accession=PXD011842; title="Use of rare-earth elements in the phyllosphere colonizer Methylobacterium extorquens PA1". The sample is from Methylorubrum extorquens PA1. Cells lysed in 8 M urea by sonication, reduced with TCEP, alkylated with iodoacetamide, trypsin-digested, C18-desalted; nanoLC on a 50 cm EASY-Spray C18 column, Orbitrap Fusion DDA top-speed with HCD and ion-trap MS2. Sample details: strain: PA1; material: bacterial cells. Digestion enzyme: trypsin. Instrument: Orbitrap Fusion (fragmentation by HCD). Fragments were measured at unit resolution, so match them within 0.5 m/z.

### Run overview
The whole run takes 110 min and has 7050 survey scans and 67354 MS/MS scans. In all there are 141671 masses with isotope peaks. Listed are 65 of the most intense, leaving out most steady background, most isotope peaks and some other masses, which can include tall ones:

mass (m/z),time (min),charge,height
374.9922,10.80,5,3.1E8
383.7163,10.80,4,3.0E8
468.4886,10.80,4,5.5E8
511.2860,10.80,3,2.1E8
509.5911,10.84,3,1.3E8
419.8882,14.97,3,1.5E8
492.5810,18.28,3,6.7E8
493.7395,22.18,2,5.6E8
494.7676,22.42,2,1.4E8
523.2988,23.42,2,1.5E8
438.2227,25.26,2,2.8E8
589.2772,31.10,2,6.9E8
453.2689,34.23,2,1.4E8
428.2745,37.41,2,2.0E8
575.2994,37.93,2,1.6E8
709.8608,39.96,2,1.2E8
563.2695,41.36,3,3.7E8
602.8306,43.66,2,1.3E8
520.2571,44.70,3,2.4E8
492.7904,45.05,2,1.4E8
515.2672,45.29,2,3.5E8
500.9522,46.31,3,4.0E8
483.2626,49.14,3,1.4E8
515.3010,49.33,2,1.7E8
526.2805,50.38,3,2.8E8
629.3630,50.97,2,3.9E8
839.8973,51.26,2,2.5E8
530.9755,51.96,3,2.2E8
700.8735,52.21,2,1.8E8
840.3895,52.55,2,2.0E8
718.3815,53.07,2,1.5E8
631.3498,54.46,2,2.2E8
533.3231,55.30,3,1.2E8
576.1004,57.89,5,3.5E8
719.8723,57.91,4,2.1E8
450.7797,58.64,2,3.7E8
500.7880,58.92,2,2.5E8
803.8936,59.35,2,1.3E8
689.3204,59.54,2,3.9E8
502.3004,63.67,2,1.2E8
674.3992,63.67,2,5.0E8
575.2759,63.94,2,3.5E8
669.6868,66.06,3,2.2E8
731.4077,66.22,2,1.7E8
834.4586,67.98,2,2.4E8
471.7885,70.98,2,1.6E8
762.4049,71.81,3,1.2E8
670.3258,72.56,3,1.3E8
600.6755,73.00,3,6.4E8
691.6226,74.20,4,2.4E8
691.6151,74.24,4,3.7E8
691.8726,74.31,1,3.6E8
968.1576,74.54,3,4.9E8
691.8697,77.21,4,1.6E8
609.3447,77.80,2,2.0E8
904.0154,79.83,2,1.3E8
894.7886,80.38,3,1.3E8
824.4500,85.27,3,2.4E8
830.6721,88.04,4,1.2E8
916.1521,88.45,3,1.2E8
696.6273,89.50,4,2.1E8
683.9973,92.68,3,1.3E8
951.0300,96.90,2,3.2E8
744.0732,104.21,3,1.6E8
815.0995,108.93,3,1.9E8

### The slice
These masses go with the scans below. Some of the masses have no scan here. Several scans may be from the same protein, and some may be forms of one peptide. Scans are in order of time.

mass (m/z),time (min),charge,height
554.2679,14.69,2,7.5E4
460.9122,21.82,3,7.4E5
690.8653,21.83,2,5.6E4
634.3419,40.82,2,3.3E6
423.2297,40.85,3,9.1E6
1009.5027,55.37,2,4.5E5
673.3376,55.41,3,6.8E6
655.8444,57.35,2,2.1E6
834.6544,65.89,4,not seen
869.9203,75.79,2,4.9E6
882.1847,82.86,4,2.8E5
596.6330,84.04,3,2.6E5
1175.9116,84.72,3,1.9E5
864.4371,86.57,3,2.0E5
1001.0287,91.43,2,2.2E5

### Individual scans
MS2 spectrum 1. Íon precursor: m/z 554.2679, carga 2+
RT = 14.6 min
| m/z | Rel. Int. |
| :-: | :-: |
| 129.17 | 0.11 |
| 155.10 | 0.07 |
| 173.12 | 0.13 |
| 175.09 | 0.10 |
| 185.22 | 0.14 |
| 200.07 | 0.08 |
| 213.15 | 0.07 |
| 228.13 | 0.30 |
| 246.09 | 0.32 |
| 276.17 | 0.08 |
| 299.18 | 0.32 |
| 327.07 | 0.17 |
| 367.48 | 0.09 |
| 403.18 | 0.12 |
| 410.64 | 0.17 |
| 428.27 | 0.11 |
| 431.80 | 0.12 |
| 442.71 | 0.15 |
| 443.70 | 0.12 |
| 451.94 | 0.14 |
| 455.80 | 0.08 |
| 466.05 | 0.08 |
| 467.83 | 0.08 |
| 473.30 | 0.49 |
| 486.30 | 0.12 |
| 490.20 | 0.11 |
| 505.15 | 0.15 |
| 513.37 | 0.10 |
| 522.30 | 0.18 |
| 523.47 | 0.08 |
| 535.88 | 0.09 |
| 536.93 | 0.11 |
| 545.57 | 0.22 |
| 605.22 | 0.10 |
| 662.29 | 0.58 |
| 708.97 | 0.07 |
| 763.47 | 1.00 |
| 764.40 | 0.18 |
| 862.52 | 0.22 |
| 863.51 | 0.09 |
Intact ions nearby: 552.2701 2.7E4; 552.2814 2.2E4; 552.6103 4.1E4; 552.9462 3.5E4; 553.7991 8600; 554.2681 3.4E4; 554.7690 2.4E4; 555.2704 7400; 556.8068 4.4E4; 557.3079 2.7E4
Labelled peaks: 175.09 is y1+; 228.13 is b3-H2O+; 246.09 is b3+; 327.07 is b4-H2O+; 403.18 is y3+; 428.27 is b5-H2O+; 431.80 is y8++; 473.30 is y9-H2O++; 605.22 is y5+; 662.29 is y6+; 763.47 is y7+; 764.40 is y7+ iso1; 862.52 is y8+; 863.51 is y8+ iso1
Call: SGTVTGSDVER
Reliability: 99%

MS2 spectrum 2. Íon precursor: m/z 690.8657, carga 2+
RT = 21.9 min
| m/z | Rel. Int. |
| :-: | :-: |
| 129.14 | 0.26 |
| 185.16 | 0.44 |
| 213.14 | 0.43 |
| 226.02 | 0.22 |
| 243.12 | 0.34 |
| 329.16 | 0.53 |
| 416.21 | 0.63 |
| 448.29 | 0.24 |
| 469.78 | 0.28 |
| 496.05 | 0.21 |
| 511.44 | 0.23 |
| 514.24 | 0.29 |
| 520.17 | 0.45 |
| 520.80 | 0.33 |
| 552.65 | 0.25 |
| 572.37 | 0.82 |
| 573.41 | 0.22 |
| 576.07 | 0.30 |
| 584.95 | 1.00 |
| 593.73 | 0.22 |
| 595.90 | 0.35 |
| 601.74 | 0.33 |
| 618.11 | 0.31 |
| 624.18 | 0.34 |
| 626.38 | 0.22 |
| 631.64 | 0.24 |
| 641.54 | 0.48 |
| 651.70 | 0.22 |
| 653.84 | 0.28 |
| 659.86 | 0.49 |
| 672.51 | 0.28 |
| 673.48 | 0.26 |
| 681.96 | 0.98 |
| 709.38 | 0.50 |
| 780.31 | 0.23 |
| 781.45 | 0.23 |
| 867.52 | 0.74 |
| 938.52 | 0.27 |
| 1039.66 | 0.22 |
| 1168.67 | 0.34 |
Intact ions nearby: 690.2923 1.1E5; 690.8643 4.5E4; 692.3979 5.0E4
Labelled peaks: 185.16 is a2+; 213.14 is b2+; 329.16 is y3+; 416.21 is y4+; 469.78 is y10++; 511.44 is y11-H2O++; 514.24 is b5+; 520.17 is y11++; 572.37 is y6+; 584.95 is y12++; 641.54 is y13++; 672.51 is b7+; 681.96 is precursor-H2O++; 709.38 is y7+; 780.31 is y8+; 781.45 is a8+; 867.52 is y9+; 938.52 is y10+; 1039.66 is y11+; 1168.67 is y12+
Call: VLETASAHGVSPGR
Reliability: 99%

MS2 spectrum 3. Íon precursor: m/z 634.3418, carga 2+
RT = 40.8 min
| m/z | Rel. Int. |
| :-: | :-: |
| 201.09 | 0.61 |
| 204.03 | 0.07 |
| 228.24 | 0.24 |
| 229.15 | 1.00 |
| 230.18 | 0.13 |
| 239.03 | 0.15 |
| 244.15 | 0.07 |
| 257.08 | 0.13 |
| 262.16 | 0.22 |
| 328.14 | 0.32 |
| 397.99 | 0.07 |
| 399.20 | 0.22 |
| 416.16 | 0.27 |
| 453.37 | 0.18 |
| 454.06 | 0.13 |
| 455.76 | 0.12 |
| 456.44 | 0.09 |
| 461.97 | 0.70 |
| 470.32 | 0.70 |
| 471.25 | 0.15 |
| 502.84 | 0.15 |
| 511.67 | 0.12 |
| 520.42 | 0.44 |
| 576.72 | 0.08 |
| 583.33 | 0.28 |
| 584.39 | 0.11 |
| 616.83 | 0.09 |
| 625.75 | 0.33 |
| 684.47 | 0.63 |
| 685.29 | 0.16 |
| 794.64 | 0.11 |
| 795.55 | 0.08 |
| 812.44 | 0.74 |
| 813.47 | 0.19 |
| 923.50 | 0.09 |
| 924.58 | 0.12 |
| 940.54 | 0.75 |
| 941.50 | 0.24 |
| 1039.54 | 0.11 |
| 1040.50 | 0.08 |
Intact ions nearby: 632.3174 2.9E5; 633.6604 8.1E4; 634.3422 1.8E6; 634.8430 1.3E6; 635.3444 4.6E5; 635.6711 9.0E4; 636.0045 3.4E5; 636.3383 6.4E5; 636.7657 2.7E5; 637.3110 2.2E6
Labelled peaks: 201.09 is a2+; 229.15 is b2+; 244.15 is y2-H2O+; 262.16 is y2+; 328.14 is b3+; 397.99 is y7-H2O++; 399.20 is y3+; 456.44 is b4+; 470.32 is y4+; 471.25 is y4+ iso1; 520.42 is y9++; 576.72 is y10++; 583.33 is y5+; 625.75 is precursor-H2O++; 684.47 is y6+; 812.44 is y7+; 813.47 is y7+ iso1; 923.50 is y8-NH3+; 940.54 is y8+; 941.50 is y8+ iso1; 1039.54 is y9+; 1040.50 is y9+ iso1
Call: DLVQQTLAHSR
Reliability: 99%

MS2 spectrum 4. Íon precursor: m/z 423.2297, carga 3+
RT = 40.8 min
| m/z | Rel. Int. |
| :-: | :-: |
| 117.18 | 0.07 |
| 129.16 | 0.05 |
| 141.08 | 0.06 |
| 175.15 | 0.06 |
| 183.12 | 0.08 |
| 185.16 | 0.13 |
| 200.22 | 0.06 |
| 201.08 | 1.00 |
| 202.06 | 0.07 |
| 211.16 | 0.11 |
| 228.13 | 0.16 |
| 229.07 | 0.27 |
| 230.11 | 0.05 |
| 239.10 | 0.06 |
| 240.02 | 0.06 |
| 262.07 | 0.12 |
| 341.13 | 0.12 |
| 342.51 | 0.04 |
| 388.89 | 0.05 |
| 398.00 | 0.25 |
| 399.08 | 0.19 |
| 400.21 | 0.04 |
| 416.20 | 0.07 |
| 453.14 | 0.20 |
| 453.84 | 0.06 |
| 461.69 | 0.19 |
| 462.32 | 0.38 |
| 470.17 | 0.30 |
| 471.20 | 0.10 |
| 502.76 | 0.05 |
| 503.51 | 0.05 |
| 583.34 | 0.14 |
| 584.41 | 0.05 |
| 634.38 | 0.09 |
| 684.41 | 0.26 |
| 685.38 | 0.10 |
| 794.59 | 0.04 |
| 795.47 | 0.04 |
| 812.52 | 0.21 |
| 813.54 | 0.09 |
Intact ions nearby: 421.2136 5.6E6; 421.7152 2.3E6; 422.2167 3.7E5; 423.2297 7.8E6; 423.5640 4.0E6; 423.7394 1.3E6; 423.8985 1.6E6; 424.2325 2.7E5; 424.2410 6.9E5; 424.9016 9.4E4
The same neutral mass as scan 3, in a different charge state and at about the same time. Shared peaks include that scan's b2+, y2+, y4+, y5+, y6+ and y7+.
Labelled peaks: 175.15 is y1+; 200.22 is y3++; 201.08 is a2+; 211.16 is b2-H2O+; 229.07 is b2+; 262.07 is y2+; 453.14 is y4-NH3+; 461.69 is y8-H2O++; 470.17 is y4+; 471.20 is y4+ iso1; 583.34 is y5+; 684.41 is y6+; 795.47 is y7-NH3+; 812.52 is y7+; 813.54 is y7+ iso1
Call: DLVQQTLAHSR
Reliability: 99%

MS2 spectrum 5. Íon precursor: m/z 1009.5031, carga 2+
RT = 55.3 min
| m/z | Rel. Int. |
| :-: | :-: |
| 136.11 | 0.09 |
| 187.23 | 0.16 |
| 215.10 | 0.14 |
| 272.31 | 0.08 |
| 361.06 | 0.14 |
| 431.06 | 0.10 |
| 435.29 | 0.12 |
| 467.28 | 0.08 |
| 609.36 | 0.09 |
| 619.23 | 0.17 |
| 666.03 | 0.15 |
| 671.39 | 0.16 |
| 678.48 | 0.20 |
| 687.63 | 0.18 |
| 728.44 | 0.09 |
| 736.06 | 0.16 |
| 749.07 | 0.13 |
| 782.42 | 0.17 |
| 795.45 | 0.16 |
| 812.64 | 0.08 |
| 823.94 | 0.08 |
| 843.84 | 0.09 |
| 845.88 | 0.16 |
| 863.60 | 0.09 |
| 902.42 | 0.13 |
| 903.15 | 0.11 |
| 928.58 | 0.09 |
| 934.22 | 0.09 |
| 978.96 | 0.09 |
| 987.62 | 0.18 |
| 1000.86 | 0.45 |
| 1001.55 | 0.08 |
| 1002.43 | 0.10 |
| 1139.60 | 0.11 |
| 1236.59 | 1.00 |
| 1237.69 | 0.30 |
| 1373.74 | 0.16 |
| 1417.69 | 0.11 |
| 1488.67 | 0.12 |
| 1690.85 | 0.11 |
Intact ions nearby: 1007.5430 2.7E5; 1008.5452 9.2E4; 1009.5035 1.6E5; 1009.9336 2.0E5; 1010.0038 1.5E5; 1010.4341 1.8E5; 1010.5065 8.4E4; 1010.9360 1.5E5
Labelled peaks: 136.11 is imm Y; 187.23 is a2+; 215.10 is b2+; 272.31 is y2+; 435.29 is y3+; 678.48 is y12-H2O++; 687.63 is y12++; 736.06 is y13-H2O++; 782.42 is b7+; 795.45 is y14++ or y6-NH3+; 812.64 is y6+; 845.88 is y15++; 902.42 is y16++; 1000.86 is precursor-H2O++; 1139.60 is y10+; 1236.59 is y11+; 1237.69 is y11+ iso1; 1373.74 is y12+; 1488.67 is y13+; 1690.85 is y15+
Call: TILTTDHPNGGVFTEYPR
Reliability: 99%

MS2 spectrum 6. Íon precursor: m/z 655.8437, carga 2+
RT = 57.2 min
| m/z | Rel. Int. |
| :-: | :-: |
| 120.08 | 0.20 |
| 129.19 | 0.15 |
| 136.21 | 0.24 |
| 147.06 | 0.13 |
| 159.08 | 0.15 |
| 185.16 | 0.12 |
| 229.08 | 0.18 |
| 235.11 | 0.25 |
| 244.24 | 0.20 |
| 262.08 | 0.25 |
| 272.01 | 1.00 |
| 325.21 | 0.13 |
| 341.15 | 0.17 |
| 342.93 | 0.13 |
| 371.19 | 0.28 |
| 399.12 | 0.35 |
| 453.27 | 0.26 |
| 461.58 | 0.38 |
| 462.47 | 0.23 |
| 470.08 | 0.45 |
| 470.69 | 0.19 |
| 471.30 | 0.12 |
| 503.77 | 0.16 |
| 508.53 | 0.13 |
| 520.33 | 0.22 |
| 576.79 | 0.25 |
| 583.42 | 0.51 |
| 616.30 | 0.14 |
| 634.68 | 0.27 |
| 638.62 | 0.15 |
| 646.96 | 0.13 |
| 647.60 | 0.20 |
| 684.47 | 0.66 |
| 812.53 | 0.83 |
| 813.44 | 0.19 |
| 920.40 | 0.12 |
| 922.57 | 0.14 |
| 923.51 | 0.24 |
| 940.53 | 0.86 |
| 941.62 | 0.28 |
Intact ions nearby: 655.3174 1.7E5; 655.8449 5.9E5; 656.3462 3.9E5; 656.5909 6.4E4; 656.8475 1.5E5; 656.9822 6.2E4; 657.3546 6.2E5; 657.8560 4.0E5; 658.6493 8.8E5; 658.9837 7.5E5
Compared with scan 3, the neutral mass is about 43.00 Da heavier. The peaks in common include that scan's y3+, y4+, y5+, y6+, y7+, y8+, y9++ and y10++. Shifted by that mass: scan 3's b2+ to 272.01, b3+ to 371.19.
Labelled peaks: 159.08 is b1+; 244.24 is a2+ or y2-H2O+; 262.08 is y2+; 272.01 is b2+; 342.93 is y6++; 371.19 is b3+; 399.12 is y3+; 453.27 is y4-NH3+; 470.08 is y4+; 520.33 is y9++; 576.79 is y10++; 583.42 is y5+; 646.96 is precursor-H2O++; 684.47 is y6+; 812.53 is y7+; 813.44 is y7+ iso1; 922.57 is y8-H2O+; 923.51 is y8-NH3+; 940.53 is y8+; 941.62 is y8+ iso1
Call: [Carbamyl]-DLVQQTLAHSR
Reliability: 85%

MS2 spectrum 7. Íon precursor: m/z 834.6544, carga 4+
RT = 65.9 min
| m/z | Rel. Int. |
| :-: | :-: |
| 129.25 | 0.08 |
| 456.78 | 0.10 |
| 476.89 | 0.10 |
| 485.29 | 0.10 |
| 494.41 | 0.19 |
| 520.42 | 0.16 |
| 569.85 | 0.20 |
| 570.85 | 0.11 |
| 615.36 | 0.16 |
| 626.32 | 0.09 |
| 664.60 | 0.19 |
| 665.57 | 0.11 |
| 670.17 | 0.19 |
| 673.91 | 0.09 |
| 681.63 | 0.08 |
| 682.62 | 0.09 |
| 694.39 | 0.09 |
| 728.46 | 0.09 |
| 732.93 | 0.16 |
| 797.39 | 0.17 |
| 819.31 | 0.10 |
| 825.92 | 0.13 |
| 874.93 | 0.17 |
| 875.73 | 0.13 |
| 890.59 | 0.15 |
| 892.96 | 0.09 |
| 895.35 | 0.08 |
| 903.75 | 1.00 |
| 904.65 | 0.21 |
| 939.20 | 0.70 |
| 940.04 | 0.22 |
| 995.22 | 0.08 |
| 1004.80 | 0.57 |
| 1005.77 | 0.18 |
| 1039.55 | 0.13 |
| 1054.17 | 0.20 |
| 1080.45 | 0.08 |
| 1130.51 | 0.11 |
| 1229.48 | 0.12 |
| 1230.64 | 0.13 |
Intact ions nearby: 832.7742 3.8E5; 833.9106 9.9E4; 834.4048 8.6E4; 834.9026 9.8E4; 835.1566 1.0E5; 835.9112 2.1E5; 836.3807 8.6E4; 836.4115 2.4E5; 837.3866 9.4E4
Labelled peaks: 485.29 is a5+; 626.32 is b6+; 670.17 is y20+++; 819.31 is y8+; 874.93 is y17++; 890.59 is y9+; 895.35 is b9-H2O+; 903.75 is y18++; 939.20 is y19++; 1004.80 is y20++; 1054.17 is y21++; 1130.51 is b11+; 1229.48 is b12+
Call: APDQTIDATGC[Carbamidomethyl]VVMAGGVEVHSHIAGGNVVMSR
Reliability: 90%

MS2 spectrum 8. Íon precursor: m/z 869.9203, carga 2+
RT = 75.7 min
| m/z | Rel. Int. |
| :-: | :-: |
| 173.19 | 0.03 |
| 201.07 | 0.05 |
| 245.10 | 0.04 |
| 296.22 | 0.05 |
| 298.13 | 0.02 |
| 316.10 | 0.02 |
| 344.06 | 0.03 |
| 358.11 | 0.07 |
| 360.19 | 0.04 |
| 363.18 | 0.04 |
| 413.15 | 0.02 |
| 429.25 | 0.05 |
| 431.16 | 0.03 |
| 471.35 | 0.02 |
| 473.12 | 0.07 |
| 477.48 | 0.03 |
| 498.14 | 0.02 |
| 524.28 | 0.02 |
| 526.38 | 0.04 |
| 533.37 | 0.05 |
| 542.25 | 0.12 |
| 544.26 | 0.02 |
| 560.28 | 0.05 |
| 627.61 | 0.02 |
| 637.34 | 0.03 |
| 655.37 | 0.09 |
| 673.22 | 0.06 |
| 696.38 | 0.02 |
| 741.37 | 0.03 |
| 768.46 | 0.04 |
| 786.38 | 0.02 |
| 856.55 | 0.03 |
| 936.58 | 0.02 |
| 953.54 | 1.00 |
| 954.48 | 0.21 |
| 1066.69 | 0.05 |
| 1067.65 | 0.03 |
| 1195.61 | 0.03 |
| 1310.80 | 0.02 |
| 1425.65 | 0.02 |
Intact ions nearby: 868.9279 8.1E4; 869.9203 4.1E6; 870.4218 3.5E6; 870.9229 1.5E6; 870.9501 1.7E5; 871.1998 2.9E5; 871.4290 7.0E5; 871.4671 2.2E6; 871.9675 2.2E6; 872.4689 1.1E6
Labelled peaks: 173.19 is a2+; 201.07 is b2+; 296.22 is b3-H2O+; 363.18 is y3+; 429.25 is b4+; 477.48 is y8++; 526.38 is b5-H2O+; 533.37 is y5+; 544.26 is b5+; 655.37 is b6-H2O+; 673.22 is b6+; 696.38 is y6+; 768.46 is b7-H2O+; 786.38 is b7+; 856.55 is y7+; 936.58 is y8-NH3+; 953.54 is y8+; 954.48 is y8+ iso1; 1066.69 is y9+; 1067.65 is y9+ iso1; 1195.61 is y10+; 1425.65 is y12+
Call: LSLDDEIPC[Carbamidomethyl]YGLSTR
Reliability: 99%

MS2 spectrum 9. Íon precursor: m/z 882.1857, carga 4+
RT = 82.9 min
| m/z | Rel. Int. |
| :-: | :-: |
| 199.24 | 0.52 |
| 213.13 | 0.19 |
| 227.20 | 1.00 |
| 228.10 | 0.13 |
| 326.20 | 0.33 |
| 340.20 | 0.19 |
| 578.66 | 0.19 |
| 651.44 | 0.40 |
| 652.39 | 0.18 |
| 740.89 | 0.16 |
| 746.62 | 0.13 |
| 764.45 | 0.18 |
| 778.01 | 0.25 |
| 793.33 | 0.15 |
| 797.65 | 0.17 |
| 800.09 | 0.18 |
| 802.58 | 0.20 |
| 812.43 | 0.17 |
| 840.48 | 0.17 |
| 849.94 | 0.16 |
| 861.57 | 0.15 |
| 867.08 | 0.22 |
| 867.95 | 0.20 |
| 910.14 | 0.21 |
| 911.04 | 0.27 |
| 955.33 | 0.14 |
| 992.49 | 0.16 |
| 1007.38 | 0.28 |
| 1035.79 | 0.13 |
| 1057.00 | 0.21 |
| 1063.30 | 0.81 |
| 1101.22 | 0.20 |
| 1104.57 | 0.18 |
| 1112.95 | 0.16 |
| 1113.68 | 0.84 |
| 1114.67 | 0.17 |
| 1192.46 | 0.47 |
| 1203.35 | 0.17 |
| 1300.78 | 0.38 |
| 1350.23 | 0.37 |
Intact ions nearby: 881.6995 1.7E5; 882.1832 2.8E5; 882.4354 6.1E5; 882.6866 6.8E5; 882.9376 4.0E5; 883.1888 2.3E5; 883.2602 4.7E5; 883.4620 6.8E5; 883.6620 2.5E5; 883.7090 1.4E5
Labelled peaks: 199.24 is a2+; 227.20 is b2+; 326.20 is y6++; 340.20 is b3+; 651.44 is y6+; 652.39 is y6+ iso1; 764.45 is y7+; 861.57 is y17++; 910.14 is y18++; 992.49 is y29+++; 1007.38 is y20++; 1063.30 is y31+++; 1112.95 is y22++; 1192.46 is y24++
Call: LLLPDLYVSESAPN[Deamidated]GHPFAHAGGSGSWIGANYAR
Reliability: 60%

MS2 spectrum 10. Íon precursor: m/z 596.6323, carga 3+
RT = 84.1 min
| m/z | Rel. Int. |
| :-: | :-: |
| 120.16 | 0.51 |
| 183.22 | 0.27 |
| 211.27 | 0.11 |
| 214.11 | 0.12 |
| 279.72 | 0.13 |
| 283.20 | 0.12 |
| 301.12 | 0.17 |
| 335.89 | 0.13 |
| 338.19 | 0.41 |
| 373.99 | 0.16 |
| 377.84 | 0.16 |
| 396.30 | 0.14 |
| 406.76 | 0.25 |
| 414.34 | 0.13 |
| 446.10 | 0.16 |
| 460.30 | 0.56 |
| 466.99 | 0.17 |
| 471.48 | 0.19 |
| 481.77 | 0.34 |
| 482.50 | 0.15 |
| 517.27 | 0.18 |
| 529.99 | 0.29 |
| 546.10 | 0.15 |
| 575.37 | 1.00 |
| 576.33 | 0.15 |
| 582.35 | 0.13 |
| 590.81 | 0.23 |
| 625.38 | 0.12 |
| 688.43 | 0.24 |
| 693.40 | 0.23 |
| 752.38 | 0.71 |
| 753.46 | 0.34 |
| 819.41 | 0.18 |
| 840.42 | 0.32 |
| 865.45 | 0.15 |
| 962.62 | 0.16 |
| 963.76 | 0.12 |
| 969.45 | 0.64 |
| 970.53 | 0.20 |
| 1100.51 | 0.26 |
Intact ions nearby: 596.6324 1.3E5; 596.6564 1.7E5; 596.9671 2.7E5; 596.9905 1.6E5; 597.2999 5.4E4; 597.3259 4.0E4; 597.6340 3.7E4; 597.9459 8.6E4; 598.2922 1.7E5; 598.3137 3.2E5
Labelled peaks: 120.16 is imm F; 460.30 is y4+; 575.37 is y5+; 576.33 is y5+ iso1; 590.81 is precursor-H2O+++; 688.43 is y6+; 693.40 is b5+; 819.41 is y7+; 840.42 is b6+; 969.45 is b7+; 970.53 is b7+ iso1; 1100.51 is b8+
Call: MRLEYFEMIDSVVR
Reliability: 99%

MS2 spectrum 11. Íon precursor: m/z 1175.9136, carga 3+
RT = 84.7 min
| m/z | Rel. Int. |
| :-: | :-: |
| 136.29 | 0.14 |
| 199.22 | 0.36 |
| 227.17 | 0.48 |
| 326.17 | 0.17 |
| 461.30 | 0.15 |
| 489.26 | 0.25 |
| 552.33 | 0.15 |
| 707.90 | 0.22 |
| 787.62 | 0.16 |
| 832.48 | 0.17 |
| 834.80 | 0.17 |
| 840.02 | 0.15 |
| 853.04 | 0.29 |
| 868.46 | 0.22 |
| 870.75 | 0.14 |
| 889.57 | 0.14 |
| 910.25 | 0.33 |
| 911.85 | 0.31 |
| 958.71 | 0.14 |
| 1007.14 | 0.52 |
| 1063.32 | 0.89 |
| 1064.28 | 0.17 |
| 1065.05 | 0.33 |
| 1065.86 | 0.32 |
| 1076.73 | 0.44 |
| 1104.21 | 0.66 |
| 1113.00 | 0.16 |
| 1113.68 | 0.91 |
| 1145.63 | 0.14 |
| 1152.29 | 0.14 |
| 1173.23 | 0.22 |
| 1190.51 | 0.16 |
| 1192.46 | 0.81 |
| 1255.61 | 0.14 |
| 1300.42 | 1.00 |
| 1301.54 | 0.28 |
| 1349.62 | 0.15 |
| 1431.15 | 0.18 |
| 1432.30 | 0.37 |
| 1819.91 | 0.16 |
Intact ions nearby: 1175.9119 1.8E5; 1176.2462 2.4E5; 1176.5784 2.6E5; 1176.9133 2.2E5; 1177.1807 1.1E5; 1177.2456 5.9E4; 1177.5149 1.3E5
Labelled peaks: 136.29 is imm Y; 199.22 is a2+; 227.17 is b2+; 326.17 is y6++; 552.33 is b5+; 910.25 is y18++; 1007.14 is y20++; 1063.32 is y31+++; 1104.21 is y22-H2O++; 1113.00 is y22++; 1173.23 is b23++; 1192.46 is y24++; 1300.42 is y26++; 1349.62 is y27++ or y14-NH3+; 1431.15 is y28++
Call: LLLPDLYVSESAPN[Deamidated]GHPFAHAGGSGSWIGANYAR
Reliability: 30%
Lower-ranked matches: LLLPDLYVSESAPNGHPFAHAGGSGSWIGANYAR[Deamidated] (5%)
Positional isomers that this scan does not fully resolve.

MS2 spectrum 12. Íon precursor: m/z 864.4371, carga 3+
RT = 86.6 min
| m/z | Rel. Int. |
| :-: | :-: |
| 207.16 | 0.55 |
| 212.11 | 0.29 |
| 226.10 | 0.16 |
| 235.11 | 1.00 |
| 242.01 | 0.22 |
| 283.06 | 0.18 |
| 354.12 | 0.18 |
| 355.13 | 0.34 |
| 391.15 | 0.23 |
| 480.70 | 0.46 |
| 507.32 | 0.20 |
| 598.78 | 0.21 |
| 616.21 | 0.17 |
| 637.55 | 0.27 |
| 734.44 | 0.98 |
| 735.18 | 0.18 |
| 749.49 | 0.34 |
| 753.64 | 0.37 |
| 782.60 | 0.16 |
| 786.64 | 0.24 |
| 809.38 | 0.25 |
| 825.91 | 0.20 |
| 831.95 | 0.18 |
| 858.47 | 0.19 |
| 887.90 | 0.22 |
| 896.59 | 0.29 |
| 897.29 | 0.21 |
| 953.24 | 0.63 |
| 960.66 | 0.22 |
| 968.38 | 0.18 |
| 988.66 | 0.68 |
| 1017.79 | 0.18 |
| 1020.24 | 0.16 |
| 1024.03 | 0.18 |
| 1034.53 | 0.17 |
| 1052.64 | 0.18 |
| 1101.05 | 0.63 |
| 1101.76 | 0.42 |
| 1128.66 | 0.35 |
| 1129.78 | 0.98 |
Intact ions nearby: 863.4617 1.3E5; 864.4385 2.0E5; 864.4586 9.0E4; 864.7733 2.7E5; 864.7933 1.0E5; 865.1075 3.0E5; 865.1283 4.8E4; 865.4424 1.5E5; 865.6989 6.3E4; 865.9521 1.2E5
Labelled peaks: 207.16 is a2+; 235.11 is b2+; 391.15 is b4+; 598.78 is b13-H2O++; 616.21 is b7+; 734.44 is y22+++; 753.64 is y23+++; 786.64 is y24+++; 831.95 is y16++; 858.47 is precursor-H2O+++; 896.59 is y17++ or b18-H2O++; 897.29 is y9+; 953.24 is y18++; 968.38 is b20-H2O++; 988.66 is y19++; 1024.03 is y20++; 1034.53 is y10+; 1052.64 is y21++; 1101.05 is y22++; 1129.78 is y23++
Call: SFVGPGAALEITATLEHDGSGYAVTK
Reliability: 90%

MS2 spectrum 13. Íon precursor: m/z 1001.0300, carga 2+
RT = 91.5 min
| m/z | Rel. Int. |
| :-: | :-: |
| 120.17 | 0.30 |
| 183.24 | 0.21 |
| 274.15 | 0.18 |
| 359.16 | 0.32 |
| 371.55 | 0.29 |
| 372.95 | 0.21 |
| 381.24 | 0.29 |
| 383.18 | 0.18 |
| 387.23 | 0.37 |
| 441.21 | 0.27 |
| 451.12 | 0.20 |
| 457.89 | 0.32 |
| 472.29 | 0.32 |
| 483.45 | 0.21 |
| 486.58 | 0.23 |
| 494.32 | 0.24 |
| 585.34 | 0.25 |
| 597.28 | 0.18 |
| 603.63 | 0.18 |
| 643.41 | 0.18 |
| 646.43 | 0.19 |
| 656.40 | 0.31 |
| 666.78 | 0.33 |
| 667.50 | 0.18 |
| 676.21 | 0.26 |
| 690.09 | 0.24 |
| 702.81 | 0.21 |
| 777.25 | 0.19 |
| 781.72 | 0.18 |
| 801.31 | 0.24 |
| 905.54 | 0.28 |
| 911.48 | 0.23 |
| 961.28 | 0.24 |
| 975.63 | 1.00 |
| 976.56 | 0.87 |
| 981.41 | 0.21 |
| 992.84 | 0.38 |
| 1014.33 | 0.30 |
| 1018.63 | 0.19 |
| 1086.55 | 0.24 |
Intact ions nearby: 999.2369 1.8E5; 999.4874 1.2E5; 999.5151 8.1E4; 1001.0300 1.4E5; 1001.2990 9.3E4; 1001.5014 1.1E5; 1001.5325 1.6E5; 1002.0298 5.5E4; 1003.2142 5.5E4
Labelled peaks: 359.16 is b3+; 472.29 is b4+; 585.34 is b5+; 656.40 is b6+; 975.63 is y9+; 1086.55 is y10-NH3+
Call: VVC[Carbamidomethyl]LIAELQPAEAMSTLR
Reliability: 90%

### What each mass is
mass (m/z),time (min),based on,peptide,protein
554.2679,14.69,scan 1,SGTVTGSDVER,ftsA
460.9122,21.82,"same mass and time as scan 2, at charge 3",VLETASAHGVSPGR,ftsA
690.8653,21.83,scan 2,VLETASAHGVSPGR,ftsA
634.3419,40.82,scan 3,DLVQQTLAHSR,Formylmethanofuran dehydrogenase subunit A (A0ABF7PFH0)
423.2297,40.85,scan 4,DLVQQTLAHSR,Formylmethanofuran dehydrogenase subunit A (A0ABF7PFH0)
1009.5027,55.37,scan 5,TILTTDHPNGGVFTEYPR,Formylmethanofuran dehydrogenase subunit A (A0ABF7PFH0)
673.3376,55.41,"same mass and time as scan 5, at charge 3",TILTTDHPNGGVFTEYPR,Formylmethanofuran dehydrogenase subunit A (A0ABF7PFH0)
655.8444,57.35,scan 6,[Carbamyl]-DLVQQTLAHSR,Formylmethanofuran dehydrogenase subunit A (A0ABF7PFH0)
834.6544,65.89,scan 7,APDQTIDATGC[Carbamidomethyl]VVMAGGVEVHSHIAGGNVVMSR,Formylmethanofuran dehydrogenase subunit A (A0ABF7PFH0)
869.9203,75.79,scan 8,LSLDDEIPC[Carbamidomethyl]YGLSTR,Formylmethanofuran dehydrogenase subunit A (A0ABF7PFH0)
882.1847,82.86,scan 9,LLLPDLYVSESAPN[Deamidated]GHPFAHAGGSGSWIGANYAR (uncertain),"Formylmethanofuran dehydrogenase subunit A (A0ABF7PFH0), if the peptide is right"
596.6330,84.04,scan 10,MRLEYFEMIDSVVR,Beta-hydroxyacyl-(Acyl-carrier-protein) dehydratase (FabZ-like) (A0A1S1P5D7)
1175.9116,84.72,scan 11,LLLPDLYVSESAPN[Deamidated]GHPFAHAGGSGSWIGANYAR (only a guess),"Formylmethanofuran dehydrogenase subunit A (A0ABF7PFH0), if the peptide is right"
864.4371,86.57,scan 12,SFVGPGAALEITATLEHDGSGYAVTK,Beta-hydroxyacyl-(Acyl-carrier-protein) dehydratase (FabZ-like) (A0A1S1P5D7)
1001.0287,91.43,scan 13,VVC[Carbamidomethyl]LIAELQPAEAMSTLR,ftsA

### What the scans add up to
- Scans 1, 2 and 13: 3 peptides of Cell division protein FtsA (ftsA, A0A1S1P3B6, Methylorubrum extorquens). These scans cover residues 32-49 and 123-147 of its 440 residues.
- Scans 3, 4, 5, 6, 7 and 8: 4 peptides of Formylmethanofuran dehydrogenase subunit A (Mext_1826, A0ABF7PFH0, Methylorubrum extorquens). These scans cover residues 37-69, 161-171, 193-207 and 372-389 of its 548 residues. Scans 9 and 11 may belong here too.
- Scans 10 and 12: 2 peptides of Beta-hydroxyacyl-(Acyl-carrier-protein) dehydratase (FabZ-like) (BK022_12925, A0A1S1P5D7, Methylorubrum extorquens). These scans cover residues 1-14 and 84-109 of its 154 residues.